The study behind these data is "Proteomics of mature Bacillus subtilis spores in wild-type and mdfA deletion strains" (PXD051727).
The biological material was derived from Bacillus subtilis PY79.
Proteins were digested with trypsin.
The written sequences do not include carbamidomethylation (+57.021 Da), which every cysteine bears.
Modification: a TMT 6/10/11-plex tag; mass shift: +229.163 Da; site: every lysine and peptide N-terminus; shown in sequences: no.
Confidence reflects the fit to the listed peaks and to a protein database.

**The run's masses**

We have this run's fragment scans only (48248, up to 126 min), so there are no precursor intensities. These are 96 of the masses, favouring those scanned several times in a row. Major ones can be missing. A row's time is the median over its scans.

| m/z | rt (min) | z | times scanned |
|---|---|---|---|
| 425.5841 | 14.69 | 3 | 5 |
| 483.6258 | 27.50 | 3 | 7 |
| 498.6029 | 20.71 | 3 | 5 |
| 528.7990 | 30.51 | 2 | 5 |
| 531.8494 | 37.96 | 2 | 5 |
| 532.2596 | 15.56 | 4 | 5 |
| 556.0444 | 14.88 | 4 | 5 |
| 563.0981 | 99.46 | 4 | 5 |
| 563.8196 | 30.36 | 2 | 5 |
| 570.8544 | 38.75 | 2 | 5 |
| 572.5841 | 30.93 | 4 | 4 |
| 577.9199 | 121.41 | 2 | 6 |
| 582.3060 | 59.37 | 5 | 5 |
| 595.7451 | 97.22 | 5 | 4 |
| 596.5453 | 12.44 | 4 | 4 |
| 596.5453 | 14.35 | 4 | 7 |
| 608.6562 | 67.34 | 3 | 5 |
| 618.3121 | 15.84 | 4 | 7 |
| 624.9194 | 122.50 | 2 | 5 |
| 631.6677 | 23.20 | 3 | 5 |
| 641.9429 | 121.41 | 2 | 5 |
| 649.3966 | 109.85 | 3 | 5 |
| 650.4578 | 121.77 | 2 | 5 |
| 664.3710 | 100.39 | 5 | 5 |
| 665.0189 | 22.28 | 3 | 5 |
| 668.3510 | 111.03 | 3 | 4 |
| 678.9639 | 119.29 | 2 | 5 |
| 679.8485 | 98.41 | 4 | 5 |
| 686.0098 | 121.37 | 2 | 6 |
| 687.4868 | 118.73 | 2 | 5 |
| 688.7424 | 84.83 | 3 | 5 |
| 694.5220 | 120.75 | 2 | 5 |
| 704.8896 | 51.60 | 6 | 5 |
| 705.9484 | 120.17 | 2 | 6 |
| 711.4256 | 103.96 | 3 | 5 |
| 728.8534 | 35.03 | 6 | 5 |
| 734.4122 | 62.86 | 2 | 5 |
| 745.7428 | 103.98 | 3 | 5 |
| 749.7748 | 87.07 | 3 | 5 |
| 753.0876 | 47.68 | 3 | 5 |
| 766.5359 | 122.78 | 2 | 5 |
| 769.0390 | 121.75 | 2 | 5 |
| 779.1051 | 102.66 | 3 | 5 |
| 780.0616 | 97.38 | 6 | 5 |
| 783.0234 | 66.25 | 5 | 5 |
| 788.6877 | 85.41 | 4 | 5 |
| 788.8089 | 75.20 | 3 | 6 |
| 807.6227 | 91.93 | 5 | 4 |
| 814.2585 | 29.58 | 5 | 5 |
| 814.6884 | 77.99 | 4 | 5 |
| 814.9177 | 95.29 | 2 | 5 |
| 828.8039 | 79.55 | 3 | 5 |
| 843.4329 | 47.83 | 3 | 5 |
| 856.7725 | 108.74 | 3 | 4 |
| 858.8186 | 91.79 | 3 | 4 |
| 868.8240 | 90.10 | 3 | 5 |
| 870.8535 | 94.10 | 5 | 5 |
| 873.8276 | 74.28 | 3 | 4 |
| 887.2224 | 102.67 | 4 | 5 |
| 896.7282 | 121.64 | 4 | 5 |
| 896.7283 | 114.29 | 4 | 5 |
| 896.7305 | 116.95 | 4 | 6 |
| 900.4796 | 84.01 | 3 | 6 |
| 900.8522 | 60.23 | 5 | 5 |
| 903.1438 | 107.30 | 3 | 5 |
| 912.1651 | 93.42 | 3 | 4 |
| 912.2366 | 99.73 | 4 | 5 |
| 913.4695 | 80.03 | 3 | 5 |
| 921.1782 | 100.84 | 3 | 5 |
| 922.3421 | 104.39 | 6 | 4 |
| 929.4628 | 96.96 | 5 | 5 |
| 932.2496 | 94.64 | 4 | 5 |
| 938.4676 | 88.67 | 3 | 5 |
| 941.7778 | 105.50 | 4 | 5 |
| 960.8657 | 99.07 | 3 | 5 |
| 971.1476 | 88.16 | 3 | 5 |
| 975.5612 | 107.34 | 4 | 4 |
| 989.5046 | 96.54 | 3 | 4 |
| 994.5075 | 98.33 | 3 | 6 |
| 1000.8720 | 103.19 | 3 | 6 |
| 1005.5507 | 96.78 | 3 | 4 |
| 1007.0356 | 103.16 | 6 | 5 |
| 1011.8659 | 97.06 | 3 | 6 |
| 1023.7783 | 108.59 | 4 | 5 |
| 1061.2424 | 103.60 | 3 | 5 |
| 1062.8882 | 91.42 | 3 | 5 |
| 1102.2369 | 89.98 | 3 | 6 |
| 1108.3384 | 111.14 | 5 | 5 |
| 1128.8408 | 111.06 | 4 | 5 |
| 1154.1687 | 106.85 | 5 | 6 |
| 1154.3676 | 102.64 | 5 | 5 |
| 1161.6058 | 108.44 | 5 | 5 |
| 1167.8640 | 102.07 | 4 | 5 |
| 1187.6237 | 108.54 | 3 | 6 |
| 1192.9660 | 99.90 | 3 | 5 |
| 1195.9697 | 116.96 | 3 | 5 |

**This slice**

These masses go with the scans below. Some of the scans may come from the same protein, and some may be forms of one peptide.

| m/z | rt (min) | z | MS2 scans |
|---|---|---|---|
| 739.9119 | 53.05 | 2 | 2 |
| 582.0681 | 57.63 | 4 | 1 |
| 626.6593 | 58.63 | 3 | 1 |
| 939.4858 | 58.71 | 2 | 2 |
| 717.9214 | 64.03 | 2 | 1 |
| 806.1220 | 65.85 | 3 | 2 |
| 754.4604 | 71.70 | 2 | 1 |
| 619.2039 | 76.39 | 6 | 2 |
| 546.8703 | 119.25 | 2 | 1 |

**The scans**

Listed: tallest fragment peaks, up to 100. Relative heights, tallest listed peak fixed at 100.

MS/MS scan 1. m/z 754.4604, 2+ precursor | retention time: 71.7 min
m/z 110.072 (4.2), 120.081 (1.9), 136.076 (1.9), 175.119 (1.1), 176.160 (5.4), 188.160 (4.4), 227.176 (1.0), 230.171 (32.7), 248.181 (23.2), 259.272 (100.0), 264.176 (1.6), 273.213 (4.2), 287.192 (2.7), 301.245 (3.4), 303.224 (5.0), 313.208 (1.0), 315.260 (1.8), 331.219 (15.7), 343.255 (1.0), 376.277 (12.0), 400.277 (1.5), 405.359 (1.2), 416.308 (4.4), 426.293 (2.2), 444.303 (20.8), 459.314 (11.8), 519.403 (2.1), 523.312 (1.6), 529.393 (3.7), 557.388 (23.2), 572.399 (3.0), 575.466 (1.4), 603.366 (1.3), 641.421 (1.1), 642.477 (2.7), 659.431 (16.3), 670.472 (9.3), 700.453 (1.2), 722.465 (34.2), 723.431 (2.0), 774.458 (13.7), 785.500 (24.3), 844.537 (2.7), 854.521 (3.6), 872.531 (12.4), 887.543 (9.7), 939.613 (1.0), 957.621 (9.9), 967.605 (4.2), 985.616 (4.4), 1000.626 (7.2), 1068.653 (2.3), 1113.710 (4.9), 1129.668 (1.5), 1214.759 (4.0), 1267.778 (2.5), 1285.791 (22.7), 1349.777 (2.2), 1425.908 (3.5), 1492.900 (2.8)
Ion assignments:
376.277 y1
523.312 y2
723.431 y4
331.219 b1
444.303 b2
557.388 b3
670.472 b4
785.500 b5
872.531 b6
985.616 b7
459.314 y2-CH4SO
572.399 y3-CH4SO
659.431 y4-CH4SO
774.458 y5-CH4SO
887.543 y6-CH4SO
1000.626 y7-CH4SO
1113.710 y8-CH4SO
426.293 b2-H2O
854.521 b6-H2O
967.605 b7-H2O
1068.653 b8-CH4SO
303.224 a1
416.308 a2
529.393 a3
642.477 a4
844.537 a6
957.621 a7
722.465 p-CH4SO^2
230.171 cleaved tag
First choice: TLLIDSIM(+15.99)K (confidence 99%)
Source protein: Uncharacterized metallophosphoesterase-like protein YydB (yydB, Q45600)

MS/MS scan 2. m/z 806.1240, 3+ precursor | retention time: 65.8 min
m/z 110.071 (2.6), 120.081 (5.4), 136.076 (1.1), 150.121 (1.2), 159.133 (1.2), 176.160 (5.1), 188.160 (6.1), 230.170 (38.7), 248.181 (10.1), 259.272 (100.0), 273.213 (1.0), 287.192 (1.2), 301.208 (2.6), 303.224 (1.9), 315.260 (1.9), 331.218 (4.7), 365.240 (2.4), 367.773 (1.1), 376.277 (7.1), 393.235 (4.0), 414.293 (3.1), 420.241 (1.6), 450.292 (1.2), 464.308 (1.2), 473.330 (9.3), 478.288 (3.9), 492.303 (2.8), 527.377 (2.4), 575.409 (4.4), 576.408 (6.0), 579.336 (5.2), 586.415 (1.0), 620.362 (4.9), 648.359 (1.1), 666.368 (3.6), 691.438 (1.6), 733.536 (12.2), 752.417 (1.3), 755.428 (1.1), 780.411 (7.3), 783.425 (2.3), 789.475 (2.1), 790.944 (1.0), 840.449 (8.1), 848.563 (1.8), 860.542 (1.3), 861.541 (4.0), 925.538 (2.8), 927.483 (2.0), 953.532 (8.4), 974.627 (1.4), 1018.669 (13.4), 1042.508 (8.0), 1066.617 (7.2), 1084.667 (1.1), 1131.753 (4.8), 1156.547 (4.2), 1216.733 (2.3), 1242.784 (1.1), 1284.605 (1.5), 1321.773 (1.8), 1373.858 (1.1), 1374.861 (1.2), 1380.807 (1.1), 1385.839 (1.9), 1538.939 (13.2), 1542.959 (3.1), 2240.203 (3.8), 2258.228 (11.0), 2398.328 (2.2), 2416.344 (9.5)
Ion assignments:
376.277 y1
733.536 y2
848.563 y3
1018.669 y5
1131.753 y6
1373.858 y8
331.218 b1
478.288 b2
579.336 b3
666.368 b4
780.411 b5
927.483 b6
1042.508 b7
1156.547 b8
1284.605 b9
1242.784 y7-NH3
648.359 b4-H2O
303.224 a1
450.292 a2
752.417 a5
120.081 imm. F
230.170 cleaved tag
1374.861 y8+i
First choice: TFTSNFDNQIGLDKK as its M+1 isotope (confidence 99%)
Source protein: Uncharacterized metallophosphoesterase-like protein YydB (yydB, Q45600)

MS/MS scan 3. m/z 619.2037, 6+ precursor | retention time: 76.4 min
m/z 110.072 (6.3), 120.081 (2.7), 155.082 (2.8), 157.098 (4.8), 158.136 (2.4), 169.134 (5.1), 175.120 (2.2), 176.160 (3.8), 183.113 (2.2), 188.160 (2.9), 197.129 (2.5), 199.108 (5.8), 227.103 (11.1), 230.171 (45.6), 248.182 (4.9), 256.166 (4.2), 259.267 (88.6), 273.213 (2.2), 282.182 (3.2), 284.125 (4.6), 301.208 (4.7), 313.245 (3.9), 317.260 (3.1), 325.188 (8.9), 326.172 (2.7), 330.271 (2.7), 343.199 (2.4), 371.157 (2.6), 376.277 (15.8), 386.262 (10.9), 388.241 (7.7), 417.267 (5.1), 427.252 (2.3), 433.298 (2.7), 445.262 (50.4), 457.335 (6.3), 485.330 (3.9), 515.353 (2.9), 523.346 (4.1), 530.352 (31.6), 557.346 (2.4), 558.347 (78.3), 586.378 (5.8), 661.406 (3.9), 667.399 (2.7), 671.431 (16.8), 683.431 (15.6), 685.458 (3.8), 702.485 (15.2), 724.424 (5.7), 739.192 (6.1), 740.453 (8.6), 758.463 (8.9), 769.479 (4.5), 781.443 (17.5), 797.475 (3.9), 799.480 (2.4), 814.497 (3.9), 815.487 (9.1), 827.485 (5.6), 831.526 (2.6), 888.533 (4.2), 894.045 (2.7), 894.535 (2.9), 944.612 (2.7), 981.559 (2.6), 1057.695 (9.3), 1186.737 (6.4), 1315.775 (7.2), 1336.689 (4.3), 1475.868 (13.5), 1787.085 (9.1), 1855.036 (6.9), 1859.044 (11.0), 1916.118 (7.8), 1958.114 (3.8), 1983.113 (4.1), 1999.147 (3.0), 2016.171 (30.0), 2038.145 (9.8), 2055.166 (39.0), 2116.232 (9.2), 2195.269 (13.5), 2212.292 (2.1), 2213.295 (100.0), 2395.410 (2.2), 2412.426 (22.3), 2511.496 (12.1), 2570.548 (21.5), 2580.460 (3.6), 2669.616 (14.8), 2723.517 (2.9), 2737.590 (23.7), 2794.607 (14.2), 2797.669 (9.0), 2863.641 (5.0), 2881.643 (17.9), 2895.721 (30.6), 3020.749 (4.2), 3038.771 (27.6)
Ion assignments:
376.277 y1
702.485 y4
831.526 y5
944.612 y6
1057.695 y7
1186.737 y8
1315.775 y9
1787.085 y11
894.045 y11^2
1916.118 y12
2116.232 y14
2213.295 y15
2570.548 y16
2669.616 y17
2895.721 y19
301.208 b1
388.241 b2
445.262 b3
558.347 b4
671.431 b5
758.463 b6
815.487 b7
2395.410 b17
515.353 y2-NH3
685.458 y4-NH3
814.497 y5-NH3
1999.147 y13-H2O
2195.269 y15-H2O
427.252 b3-H2O
740.453 b6-H2O
797.475 b7-H2O
894.535 b8-H2O
273.213 a1
417.267 a3
530.352 a4
155.082 internal GP
169.134 internal PV-CO
197.129 internal PV
199.108 internal PE-CO
227.103 internal PE
284.125 internal GPE
326.172 internal PEV
371.157 internal SGPE
457.335 internal VK
586.378 internal EVK
683.431 internal PEVK
230.171 cleaved tag
First choice: ASGLLSGPEVKPVTENKEELIEAVRK (confidence 99%)
Source protein: 6-phosphogluconate dehydrogenase, NADP(+)-dependent, decarboxylating (gndA, P80859)

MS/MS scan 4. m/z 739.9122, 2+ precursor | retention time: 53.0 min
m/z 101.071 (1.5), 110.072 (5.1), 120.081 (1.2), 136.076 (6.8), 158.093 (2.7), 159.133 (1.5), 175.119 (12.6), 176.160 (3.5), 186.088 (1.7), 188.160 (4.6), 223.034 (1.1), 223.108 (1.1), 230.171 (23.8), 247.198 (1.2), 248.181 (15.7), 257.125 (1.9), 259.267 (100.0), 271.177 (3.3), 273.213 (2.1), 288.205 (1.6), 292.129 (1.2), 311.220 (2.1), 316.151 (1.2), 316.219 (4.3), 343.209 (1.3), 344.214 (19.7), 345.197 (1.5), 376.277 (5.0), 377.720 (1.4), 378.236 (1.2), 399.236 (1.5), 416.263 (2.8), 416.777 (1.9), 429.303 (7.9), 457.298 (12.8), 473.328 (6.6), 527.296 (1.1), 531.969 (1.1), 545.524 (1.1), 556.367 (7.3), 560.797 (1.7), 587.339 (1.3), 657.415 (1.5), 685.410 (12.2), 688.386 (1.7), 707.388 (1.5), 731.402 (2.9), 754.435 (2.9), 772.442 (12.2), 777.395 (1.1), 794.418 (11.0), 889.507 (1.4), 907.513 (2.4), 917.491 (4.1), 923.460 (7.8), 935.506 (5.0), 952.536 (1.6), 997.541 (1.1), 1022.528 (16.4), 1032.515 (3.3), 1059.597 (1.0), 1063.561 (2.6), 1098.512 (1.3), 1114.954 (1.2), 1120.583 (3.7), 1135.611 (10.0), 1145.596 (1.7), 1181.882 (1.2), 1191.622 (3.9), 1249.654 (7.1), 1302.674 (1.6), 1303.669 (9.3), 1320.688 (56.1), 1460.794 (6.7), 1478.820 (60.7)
Ion assignments:
175.119 y1
288.205 y2
416.263 y4
707.388 y6
794.418 y7
923.460 y8
1022.528 y9
1135.611 y10
344.214 b1
457.298 b2
556.367 b3
685.410 b4
772.442 b5
935.506 b6
1063.561 b7
1120.583 b8
1191.622 b9
158.093 y1-NH3
271.177 y2-NH3
399.236 y4-NH3
527.296 y5-NH3
777.395 y7-NH3
754.435 b5-H2O
917.491 b6-H2O
316.219 a1
429.303 a2
657.415 a4
907.513 a6
731.402 p-NH3^2
1478.820 p
257.125 internal QGA
316.151 internal VES
101.071 imm. Q
136.076 imm. Y
230.171 cleaved tag
First choice: NIVESYQGALR (confidence 99%)
Source protein: 6-phosphogluconate dehydrogenase, NADP(+)-dependent, decarboxylating (gndA, P80859)

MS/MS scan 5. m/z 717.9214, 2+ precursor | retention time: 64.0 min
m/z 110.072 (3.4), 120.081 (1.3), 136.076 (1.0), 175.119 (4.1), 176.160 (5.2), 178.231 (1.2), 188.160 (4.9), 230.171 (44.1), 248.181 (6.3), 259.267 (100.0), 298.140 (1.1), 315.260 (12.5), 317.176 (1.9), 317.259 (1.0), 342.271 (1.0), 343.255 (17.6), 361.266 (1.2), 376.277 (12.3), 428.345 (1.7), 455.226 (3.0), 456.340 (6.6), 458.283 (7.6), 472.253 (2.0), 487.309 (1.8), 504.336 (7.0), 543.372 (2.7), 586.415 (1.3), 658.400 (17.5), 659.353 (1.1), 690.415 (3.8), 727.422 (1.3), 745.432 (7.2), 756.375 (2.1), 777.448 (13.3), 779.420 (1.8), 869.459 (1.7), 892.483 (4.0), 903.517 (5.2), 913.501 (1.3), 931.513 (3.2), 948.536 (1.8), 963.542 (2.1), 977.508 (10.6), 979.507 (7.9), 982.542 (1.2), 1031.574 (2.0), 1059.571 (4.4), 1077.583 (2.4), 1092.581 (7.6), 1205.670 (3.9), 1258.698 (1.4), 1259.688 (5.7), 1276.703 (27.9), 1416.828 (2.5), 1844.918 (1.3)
Ion assignments:
376.277 y1
504.336 y2
690.415 y3
777.448 y4
892.483 y5
979.507 y6
343.255 b1
456.340 b2
543.372 b3
658.400 b4
745.432 b5
931.513 b6
1059.571 b7
487.309 y2-NH3
727.422 b5-H2O
913.501 b6-H2O
315.260 a1
428.345 a2
903.517 a6
1031.574 a7
230.171 cleaved tag
First choice: LLSDSWQK (confidence 99%)
Source protein: Asparagine synthetase [glutamine-hydrolyzing] 3 (asnO, O05272)

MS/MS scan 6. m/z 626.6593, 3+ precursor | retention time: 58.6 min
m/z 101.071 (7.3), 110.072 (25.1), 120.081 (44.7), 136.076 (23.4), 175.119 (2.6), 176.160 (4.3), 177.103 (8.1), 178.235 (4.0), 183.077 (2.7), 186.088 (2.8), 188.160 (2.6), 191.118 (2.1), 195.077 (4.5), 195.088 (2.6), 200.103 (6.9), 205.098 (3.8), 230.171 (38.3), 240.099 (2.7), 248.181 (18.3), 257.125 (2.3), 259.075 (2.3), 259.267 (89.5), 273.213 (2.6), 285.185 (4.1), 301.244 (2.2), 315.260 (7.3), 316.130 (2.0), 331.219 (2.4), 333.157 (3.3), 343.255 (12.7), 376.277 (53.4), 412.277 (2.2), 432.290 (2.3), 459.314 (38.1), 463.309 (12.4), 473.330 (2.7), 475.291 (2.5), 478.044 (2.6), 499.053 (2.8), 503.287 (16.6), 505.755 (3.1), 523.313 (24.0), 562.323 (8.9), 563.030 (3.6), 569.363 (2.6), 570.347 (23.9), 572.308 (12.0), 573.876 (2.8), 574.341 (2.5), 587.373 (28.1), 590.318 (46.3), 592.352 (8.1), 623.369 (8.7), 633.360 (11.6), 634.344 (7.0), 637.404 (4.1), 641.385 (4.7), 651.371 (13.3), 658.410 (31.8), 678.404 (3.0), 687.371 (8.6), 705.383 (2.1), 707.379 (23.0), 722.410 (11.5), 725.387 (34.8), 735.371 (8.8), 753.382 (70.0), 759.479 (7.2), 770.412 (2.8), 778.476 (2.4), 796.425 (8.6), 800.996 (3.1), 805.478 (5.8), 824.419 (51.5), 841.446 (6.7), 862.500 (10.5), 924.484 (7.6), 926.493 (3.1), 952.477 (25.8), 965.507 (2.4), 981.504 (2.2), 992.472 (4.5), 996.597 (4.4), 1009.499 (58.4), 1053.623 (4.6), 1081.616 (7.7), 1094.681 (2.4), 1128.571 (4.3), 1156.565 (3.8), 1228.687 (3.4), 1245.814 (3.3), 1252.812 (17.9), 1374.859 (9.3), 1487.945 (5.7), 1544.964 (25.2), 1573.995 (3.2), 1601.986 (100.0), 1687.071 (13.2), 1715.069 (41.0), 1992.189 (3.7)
Ion assignments:
376.277 y1
523.313 y2
651.371 y3
722.410 y4
926.493 y6
343.255 b1
503.287 b2
590.318 b3
753.382 b4
824.419 b5
952.477 b6
1009.499 b7
1156.565 b8
459.314 y2-CH4SO
587.373 y3-CH4SO
633.360 y3-H2O
634.344 y3-NH3
658.410 y4-CH4SO
705.383 y4-NH3
805.478 y5-CH4SO
862.500 y6-CH4SO
572.308 b3-H2O
735.371 b4-H2O
992.472 b7-NH3
315.260 a1
475.291 a2
562.323 a3
725.387 a4
796.425 a5
924.484 a6
981.504 a7
1128.571 a8
257.125 internal AQG
333.157 internal QGF
101.071 imm. Q
120.081 imm. F
136.076 imm. Y
230.171 cleaved tag
First choice: ICSYAQGFAQM(+15.99)K (confidence 99%)
Source protein: 6-phosphogluconate dehydrogenase, NADP(+)-dependent, decarboxylating (gndA, P80859)

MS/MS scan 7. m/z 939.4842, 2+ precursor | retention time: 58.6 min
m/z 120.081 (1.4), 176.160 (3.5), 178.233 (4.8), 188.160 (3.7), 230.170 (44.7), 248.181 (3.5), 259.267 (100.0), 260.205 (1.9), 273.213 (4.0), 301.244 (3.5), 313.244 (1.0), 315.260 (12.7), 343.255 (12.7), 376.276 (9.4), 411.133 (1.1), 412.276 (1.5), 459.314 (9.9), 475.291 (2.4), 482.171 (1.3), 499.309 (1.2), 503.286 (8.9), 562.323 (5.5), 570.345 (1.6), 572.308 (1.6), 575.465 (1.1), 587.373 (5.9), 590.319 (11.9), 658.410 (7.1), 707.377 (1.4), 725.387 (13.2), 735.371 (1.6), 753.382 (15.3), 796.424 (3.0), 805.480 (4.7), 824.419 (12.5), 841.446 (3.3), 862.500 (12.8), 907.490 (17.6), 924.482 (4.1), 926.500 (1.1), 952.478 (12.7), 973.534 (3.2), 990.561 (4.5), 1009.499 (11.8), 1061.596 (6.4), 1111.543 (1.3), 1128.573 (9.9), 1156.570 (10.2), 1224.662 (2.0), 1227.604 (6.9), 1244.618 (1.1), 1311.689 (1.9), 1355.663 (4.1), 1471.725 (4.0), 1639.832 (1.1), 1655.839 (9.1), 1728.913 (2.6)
Same neutral mass as scan 6, at another charge and at about the same time. Shared peaks include that scan's b3, b4, b5, b6, b7, b8, y1 and y6.
Ion assignments:
376.276 y1
926.500 y6
343.255 b1
503.286 b2
590.319 b3
753.382 b4
824.419 b5
952.478 b6
1009.499 b7
1156.570 b8
1227.604 b9
1355.663 b10
459.314 y2-CH4SO
587.373 y3-CH4SO
658.410 y4-CH4SO
805.480 y5-CH4SO
862.500 y6-CH4SO
990.561 y7-CH4SO
1061.596 y8-CH4SO
1224.662 y9-CH4SO
1311.689 y10-CH4SO
1471.725 y11-CH4SO
572.308 b3-H2O
735.371 b4-H2O
315.260 a1
475.291 a2
562.323 a3
725.387 a4
796.424 a5
924.482 a6
1128.573 a8
907.490 p-CH4SO^2
411.133 internal CSY
482.171 internal CSYA
120.081 imm. F
230.170 cleaved tag
First choice: ICSYAQGFAQM(+15.99)K (confidence 99%)
Source protein: 6-phosphogluconate dehydrogenase, NADP(+)-dependent, decarboxylating (gndA, P80859)

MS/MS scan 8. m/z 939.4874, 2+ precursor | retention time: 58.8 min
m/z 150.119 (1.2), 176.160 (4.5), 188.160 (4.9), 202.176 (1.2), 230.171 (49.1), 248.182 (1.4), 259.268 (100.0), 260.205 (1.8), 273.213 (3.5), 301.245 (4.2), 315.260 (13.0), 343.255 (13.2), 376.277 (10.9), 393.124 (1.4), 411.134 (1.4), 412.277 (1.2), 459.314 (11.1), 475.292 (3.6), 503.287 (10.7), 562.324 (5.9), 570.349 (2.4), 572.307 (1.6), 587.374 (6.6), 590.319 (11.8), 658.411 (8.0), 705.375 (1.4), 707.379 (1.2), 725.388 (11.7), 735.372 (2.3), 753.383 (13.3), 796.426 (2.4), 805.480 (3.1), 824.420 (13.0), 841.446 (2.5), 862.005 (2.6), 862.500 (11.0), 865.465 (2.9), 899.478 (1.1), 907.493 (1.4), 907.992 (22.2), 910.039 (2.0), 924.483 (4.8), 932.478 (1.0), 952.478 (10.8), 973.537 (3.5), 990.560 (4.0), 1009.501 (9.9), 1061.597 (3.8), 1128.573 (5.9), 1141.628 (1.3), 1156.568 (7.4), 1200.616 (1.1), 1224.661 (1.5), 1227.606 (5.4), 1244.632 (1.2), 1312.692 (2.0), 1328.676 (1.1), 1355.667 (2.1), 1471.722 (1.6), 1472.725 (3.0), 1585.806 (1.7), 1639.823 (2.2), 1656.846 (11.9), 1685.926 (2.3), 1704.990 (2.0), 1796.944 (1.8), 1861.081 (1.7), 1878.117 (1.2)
The same neutral mass as scan 6, in a different charge state and at about the same time. Shared peaks include scan 6's b2, b3, b4, b5, b6, b7, b8 and y1.
Ion assignments:
376.277 y1
343.255 b1
503.287 b2
590.319 b3
753.383 b4
824.420 b5
952.478 b6
1009.501 b7
1156.568 b8
1227.606 b9
1355.667 b10
459.314 y2-CH4SO
587.374 y3-CH4SO
658.411 y4-CH4SO
805.480 y5-CH4SO
862.500 y6-CH4SO
990.560 y7-CH4SO
1061.597 y8-CH4SO
1224.661 y9-CH4SO
1471.722 y11-CH4SO
572.307 b3-H2O
735.372 b4-H2O
315.260 a1
475.292 a2
562.324 a3
725.388 a4
796.426 a5
924.483 a6
1128.573 a8
907.493 p-CH4SO^2
393.124 internal CSY-H2O
411.134 internal CSY
230.171 cleaved tag
First choice: ICSYAQGFAQM(+15.99)K (confidence 99%)
Source protein: 6-phosphogluconate dehydrogenase, NADP(+)-dependent, decarboxylating (gndA, P80859)

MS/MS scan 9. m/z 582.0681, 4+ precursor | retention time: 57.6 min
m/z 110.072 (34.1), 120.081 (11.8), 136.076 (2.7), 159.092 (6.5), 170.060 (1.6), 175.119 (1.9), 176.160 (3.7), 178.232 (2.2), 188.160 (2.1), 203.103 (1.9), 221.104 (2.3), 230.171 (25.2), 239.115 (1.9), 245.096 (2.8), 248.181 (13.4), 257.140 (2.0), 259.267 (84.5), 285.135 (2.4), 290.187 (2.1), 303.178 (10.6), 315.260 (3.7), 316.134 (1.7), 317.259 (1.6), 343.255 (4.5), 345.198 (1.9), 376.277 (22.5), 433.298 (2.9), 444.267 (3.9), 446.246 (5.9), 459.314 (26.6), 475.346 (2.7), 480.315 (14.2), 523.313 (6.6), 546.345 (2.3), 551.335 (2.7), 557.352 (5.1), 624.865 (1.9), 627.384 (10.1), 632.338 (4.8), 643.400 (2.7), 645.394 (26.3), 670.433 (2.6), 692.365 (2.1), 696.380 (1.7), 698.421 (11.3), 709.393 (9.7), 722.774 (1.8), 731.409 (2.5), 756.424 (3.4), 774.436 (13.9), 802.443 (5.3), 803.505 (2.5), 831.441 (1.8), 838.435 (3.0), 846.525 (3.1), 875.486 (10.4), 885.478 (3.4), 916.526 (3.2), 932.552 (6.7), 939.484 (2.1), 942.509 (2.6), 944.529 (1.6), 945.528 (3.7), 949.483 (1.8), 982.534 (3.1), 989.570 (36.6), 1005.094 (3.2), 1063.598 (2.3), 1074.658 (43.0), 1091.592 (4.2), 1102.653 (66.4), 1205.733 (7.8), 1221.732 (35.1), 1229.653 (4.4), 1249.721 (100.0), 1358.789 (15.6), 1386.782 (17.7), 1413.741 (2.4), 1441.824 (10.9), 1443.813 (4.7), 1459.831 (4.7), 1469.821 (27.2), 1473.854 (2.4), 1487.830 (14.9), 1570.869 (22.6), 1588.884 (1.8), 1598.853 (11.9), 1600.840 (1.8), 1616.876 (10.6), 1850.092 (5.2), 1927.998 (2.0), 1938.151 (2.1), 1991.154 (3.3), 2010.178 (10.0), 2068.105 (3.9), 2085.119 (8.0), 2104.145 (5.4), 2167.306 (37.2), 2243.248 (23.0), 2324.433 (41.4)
Ion assignments:
376.277 y1
523.313 y2
709.393 y3
838.435 y4
939.484 y5
446.246 b2
803.505 b3
932.552 b4
989.570 b5
1102.653 b6
1249.721 b7
1386.782 b8
1487.830 b9
1616.876 b10
459.314 y2-CH4SO
645.394 y3-CH4SO
692.365 y3-NH3
774.436 y4-CH4SO
875.486 y5-CH4SO
1469.821 b9-H2O
1598.853 b10-H2O
1074.658 a6
1221.732 a7
1358.789 a8
1459.831 a9
1588.884 a10
110.072 imm. H
120.081 imm. F
159.092 imm. W
230.171 cleaved tag
First choice: TDKEGIFHTEWM(+15.99)K (confidence 99%)
Source protein: 6-phosphogluconate dehydrogenase, NADP(+)-dependent, decarboxylating (gndA, P80859)

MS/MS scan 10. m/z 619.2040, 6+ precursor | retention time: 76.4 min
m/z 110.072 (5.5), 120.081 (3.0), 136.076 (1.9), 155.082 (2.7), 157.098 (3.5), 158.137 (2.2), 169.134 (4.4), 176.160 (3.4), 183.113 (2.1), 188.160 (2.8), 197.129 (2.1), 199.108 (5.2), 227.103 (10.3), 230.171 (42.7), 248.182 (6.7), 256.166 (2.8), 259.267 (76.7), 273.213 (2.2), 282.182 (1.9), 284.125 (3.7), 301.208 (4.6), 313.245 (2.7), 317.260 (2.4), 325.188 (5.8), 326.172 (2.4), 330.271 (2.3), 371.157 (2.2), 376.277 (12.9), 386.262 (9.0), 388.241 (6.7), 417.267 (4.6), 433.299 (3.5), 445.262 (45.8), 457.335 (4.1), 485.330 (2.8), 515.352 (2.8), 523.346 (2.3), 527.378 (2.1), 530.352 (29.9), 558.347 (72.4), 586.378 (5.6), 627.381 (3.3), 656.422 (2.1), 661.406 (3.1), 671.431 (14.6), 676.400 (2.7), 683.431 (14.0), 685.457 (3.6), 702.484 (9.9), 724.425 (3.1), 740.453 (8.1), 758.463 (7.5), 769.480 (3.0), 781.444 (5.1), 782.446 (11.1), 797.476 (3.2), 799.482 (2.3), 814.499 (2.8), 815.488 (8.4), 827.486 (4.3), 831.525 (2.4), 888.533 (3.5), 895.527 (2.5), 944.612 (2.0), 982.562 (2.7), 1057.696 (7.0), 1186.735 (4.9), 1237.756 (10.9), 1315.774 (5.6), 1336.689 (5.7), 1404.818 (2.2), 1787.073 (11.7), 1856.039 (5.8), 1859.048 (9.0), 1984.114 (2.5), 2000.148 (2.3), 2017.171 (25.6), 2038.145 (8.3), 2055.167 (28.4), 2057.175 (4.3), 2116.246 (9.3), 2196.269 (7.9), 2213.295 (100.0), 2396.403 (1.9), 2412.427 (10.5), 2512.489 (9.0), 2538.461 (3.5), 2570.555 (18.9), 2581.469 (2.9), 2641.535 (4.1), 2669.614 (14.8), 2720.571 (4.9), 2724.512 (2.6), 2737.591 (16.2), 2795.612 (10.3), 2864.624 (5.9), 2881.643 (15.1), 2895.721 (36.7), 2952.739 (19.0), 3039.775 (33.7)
The same precursor as scan 3 and at about the same time. The peaks in common include that scan's y8, y9, y11, y14, y15, y16, y17 and y19.
Ion assignments:
376.277 y1
702.484 y4
831.525 y5
944.612 y6
1057.696 y7
1186.735 y8
1315.774 y9
1787.073 y11
2017.171 y13
2116.246 y14
2213.295 y15
2570.555 y16
2669.614 y17
2895.721 y19
2952.739 y20
3039.775 y21
301.208 b1
388.241 b2
445.262 b3
558.347 b4
671.431 b5
758.463 b6
815.488 b7
515.352 y2-NH3
685.457 y4-NH3
814.499 y5-NH3
2000.148 y13-NH3
2196.269 y15-NH3
740.453 b6-H2O
797.476 b7-H2O
273.213 a1
417.267 a3
530.352 a4
155.082 internal GP
169.134 internal PV-CO
197.129 internal PV
199.108 internal PE-CO
227.103 internal PE
284.125 internal GPE
326.172 internal PEV
371.157 internal SGPE
457.335 internal VK
586.378 internal EVK
683.431 internal PEVK
230.171 cleaved tag
First choice: ASGLLSGPEVKPVTENKEELIEAVRK (confidence 99%)
Source protein: 6-phosphogluconate dehydrogenase, NADP(+)-dependent, decarboxylating (gndA, P80859)

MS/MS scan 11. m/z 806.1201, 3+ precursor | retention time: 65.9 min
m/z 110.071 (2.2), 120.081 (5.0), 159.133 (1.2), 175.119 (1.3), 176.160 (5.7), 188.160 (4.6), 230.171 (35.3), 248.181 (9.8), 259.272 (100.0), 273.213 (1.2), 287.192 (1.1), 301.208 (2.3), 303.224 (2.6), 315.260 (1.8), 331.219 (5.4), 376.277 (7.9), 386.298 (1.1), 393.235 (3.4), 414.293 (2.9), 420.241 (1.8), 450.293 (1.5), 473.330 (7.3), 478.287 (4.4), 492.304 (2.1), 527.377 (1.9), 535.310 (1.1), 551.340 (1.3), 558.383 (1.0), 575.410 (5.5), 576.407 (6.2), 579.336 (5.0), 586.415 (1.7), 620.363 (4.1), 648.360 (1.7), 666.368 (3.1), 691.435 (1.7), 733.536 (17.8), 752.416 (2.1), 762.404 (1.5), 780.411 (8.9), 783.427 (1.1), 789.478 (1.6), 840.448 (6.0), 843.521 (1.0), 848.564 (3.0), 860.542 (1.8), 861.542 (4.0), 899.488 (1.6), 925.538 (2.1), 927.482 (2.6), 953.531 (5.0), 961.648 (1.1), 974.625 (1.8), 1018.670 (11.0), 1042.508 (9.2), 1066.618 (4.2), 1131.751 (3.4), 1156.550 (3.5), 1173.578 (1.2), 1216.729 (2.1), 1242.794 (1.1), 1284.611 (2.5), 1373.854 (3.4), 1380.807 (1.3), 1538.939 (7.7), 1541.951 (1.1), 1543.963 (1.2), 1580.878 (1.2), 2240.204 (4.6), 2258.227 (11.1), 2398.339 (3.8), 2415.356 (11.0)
Ion assignments:
376.277 y1
733.536 y2
848.564 y3
961.648 y4
1018.670 y5
1131.751 y6
1373.854 y8
331.219 b1
478.287 b2
579.336 b3
666.368 b4
780.411 b5
927.482 b6
1042.508 b7
1156.550 b8
1284.611 b9
1242.794 y7-NH3
648.360 b4-H2O
762.404 b5-H2O
303.224 a1
450.293 a2
551.340 a3
752.416 a5
899.488 a6
2415.356 p
120.081 imm. F
230.171 cleaved tag
First choice: TFTSNFDNQIGLDKK as its M+1 isotope (confidence 99%)
Source protein: Uncharacterized metallophosphoesterase-like protein YydB (yydB, Q45600)

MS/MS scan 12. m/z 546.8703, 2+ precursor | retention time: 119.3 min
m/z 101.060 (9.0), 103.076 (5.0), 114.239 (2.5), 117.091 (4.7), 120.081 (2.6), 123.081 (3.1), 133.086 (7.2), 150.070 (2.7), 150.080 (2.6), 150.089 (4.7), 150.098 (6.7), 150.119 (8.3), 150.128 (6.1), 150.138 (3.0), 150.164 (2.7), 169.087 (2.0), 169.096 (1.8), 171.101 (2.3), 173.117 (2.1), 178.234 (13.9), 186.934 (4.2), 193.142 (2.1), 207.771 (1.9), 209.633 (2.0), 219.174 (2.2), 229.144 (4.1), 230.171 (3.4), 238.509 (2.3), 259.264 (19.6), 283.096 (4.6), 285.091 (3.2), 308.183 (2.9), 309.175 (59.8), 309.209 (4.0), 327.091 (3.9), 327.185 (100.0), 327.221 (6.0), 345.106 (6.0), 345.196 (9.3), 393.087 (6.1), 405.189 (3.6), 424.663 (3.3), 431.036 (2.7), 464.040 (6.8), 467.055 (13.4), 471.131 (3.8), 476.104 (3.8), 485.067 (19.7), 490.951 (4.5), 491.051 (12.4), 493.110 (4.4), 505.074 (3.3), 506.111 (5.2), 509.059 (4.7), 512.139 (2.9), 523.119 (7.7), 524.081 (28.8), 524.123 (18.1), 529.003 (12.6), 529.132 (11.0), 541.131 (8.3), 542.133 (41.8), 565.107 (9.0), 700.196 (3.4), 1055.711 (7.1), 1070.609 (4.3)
Ion assignments: -
First choice: unidentified

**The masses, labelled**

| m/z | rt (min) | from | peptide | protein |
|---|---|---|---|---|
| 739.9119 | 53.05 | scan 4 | NIVESYQGALR | gndA |
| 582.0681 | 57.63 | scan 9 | TDKEGIFHTEWM(+15.99)K | gndA |
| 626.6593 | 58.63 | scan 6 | ICSYAQGFAQM(+15.99)K | gndA |
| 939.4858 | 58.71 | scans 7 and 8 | ICSYAQGFAQM(+15.99)K | gndA |
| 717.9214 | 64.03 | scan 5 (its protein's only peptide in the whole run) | LLSDSWQK | asnO (rests on one peptide) |
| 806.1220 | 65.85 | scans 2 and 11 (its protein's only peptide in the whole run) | TFTSNFDNQIGLDKK as its M+1 isotope | yydB (rests on one peptide) |
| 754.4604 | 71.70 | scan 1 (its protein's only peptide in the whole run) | TLLIDSIM(+15.99)K | yydB (rests on one peptide) |
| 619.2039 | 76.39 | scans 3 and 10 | ASGLLSGPEVKPVTENKEELIEAVRK | gndA |
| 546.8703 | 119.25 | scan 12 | unknown | - |

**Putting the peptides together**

- Scans 1, 2 and 11: 2 peptides of Uncharacterized metallophosphoesterase-like protein YydB (yydB, Q45600). These scans cover residues 94-102 and 353-367 of its 481 residues.
- Scans 3, 4, 6, 7, 8, 9 and 10: 4 peptides of 6-phosphogluconate dehydrogenase, NADP(+)-dependent, decarboxylating (gndA, P80859). These scans cover residues 299-324, 331-342, 396-406 and 457-469 of its 469 residues.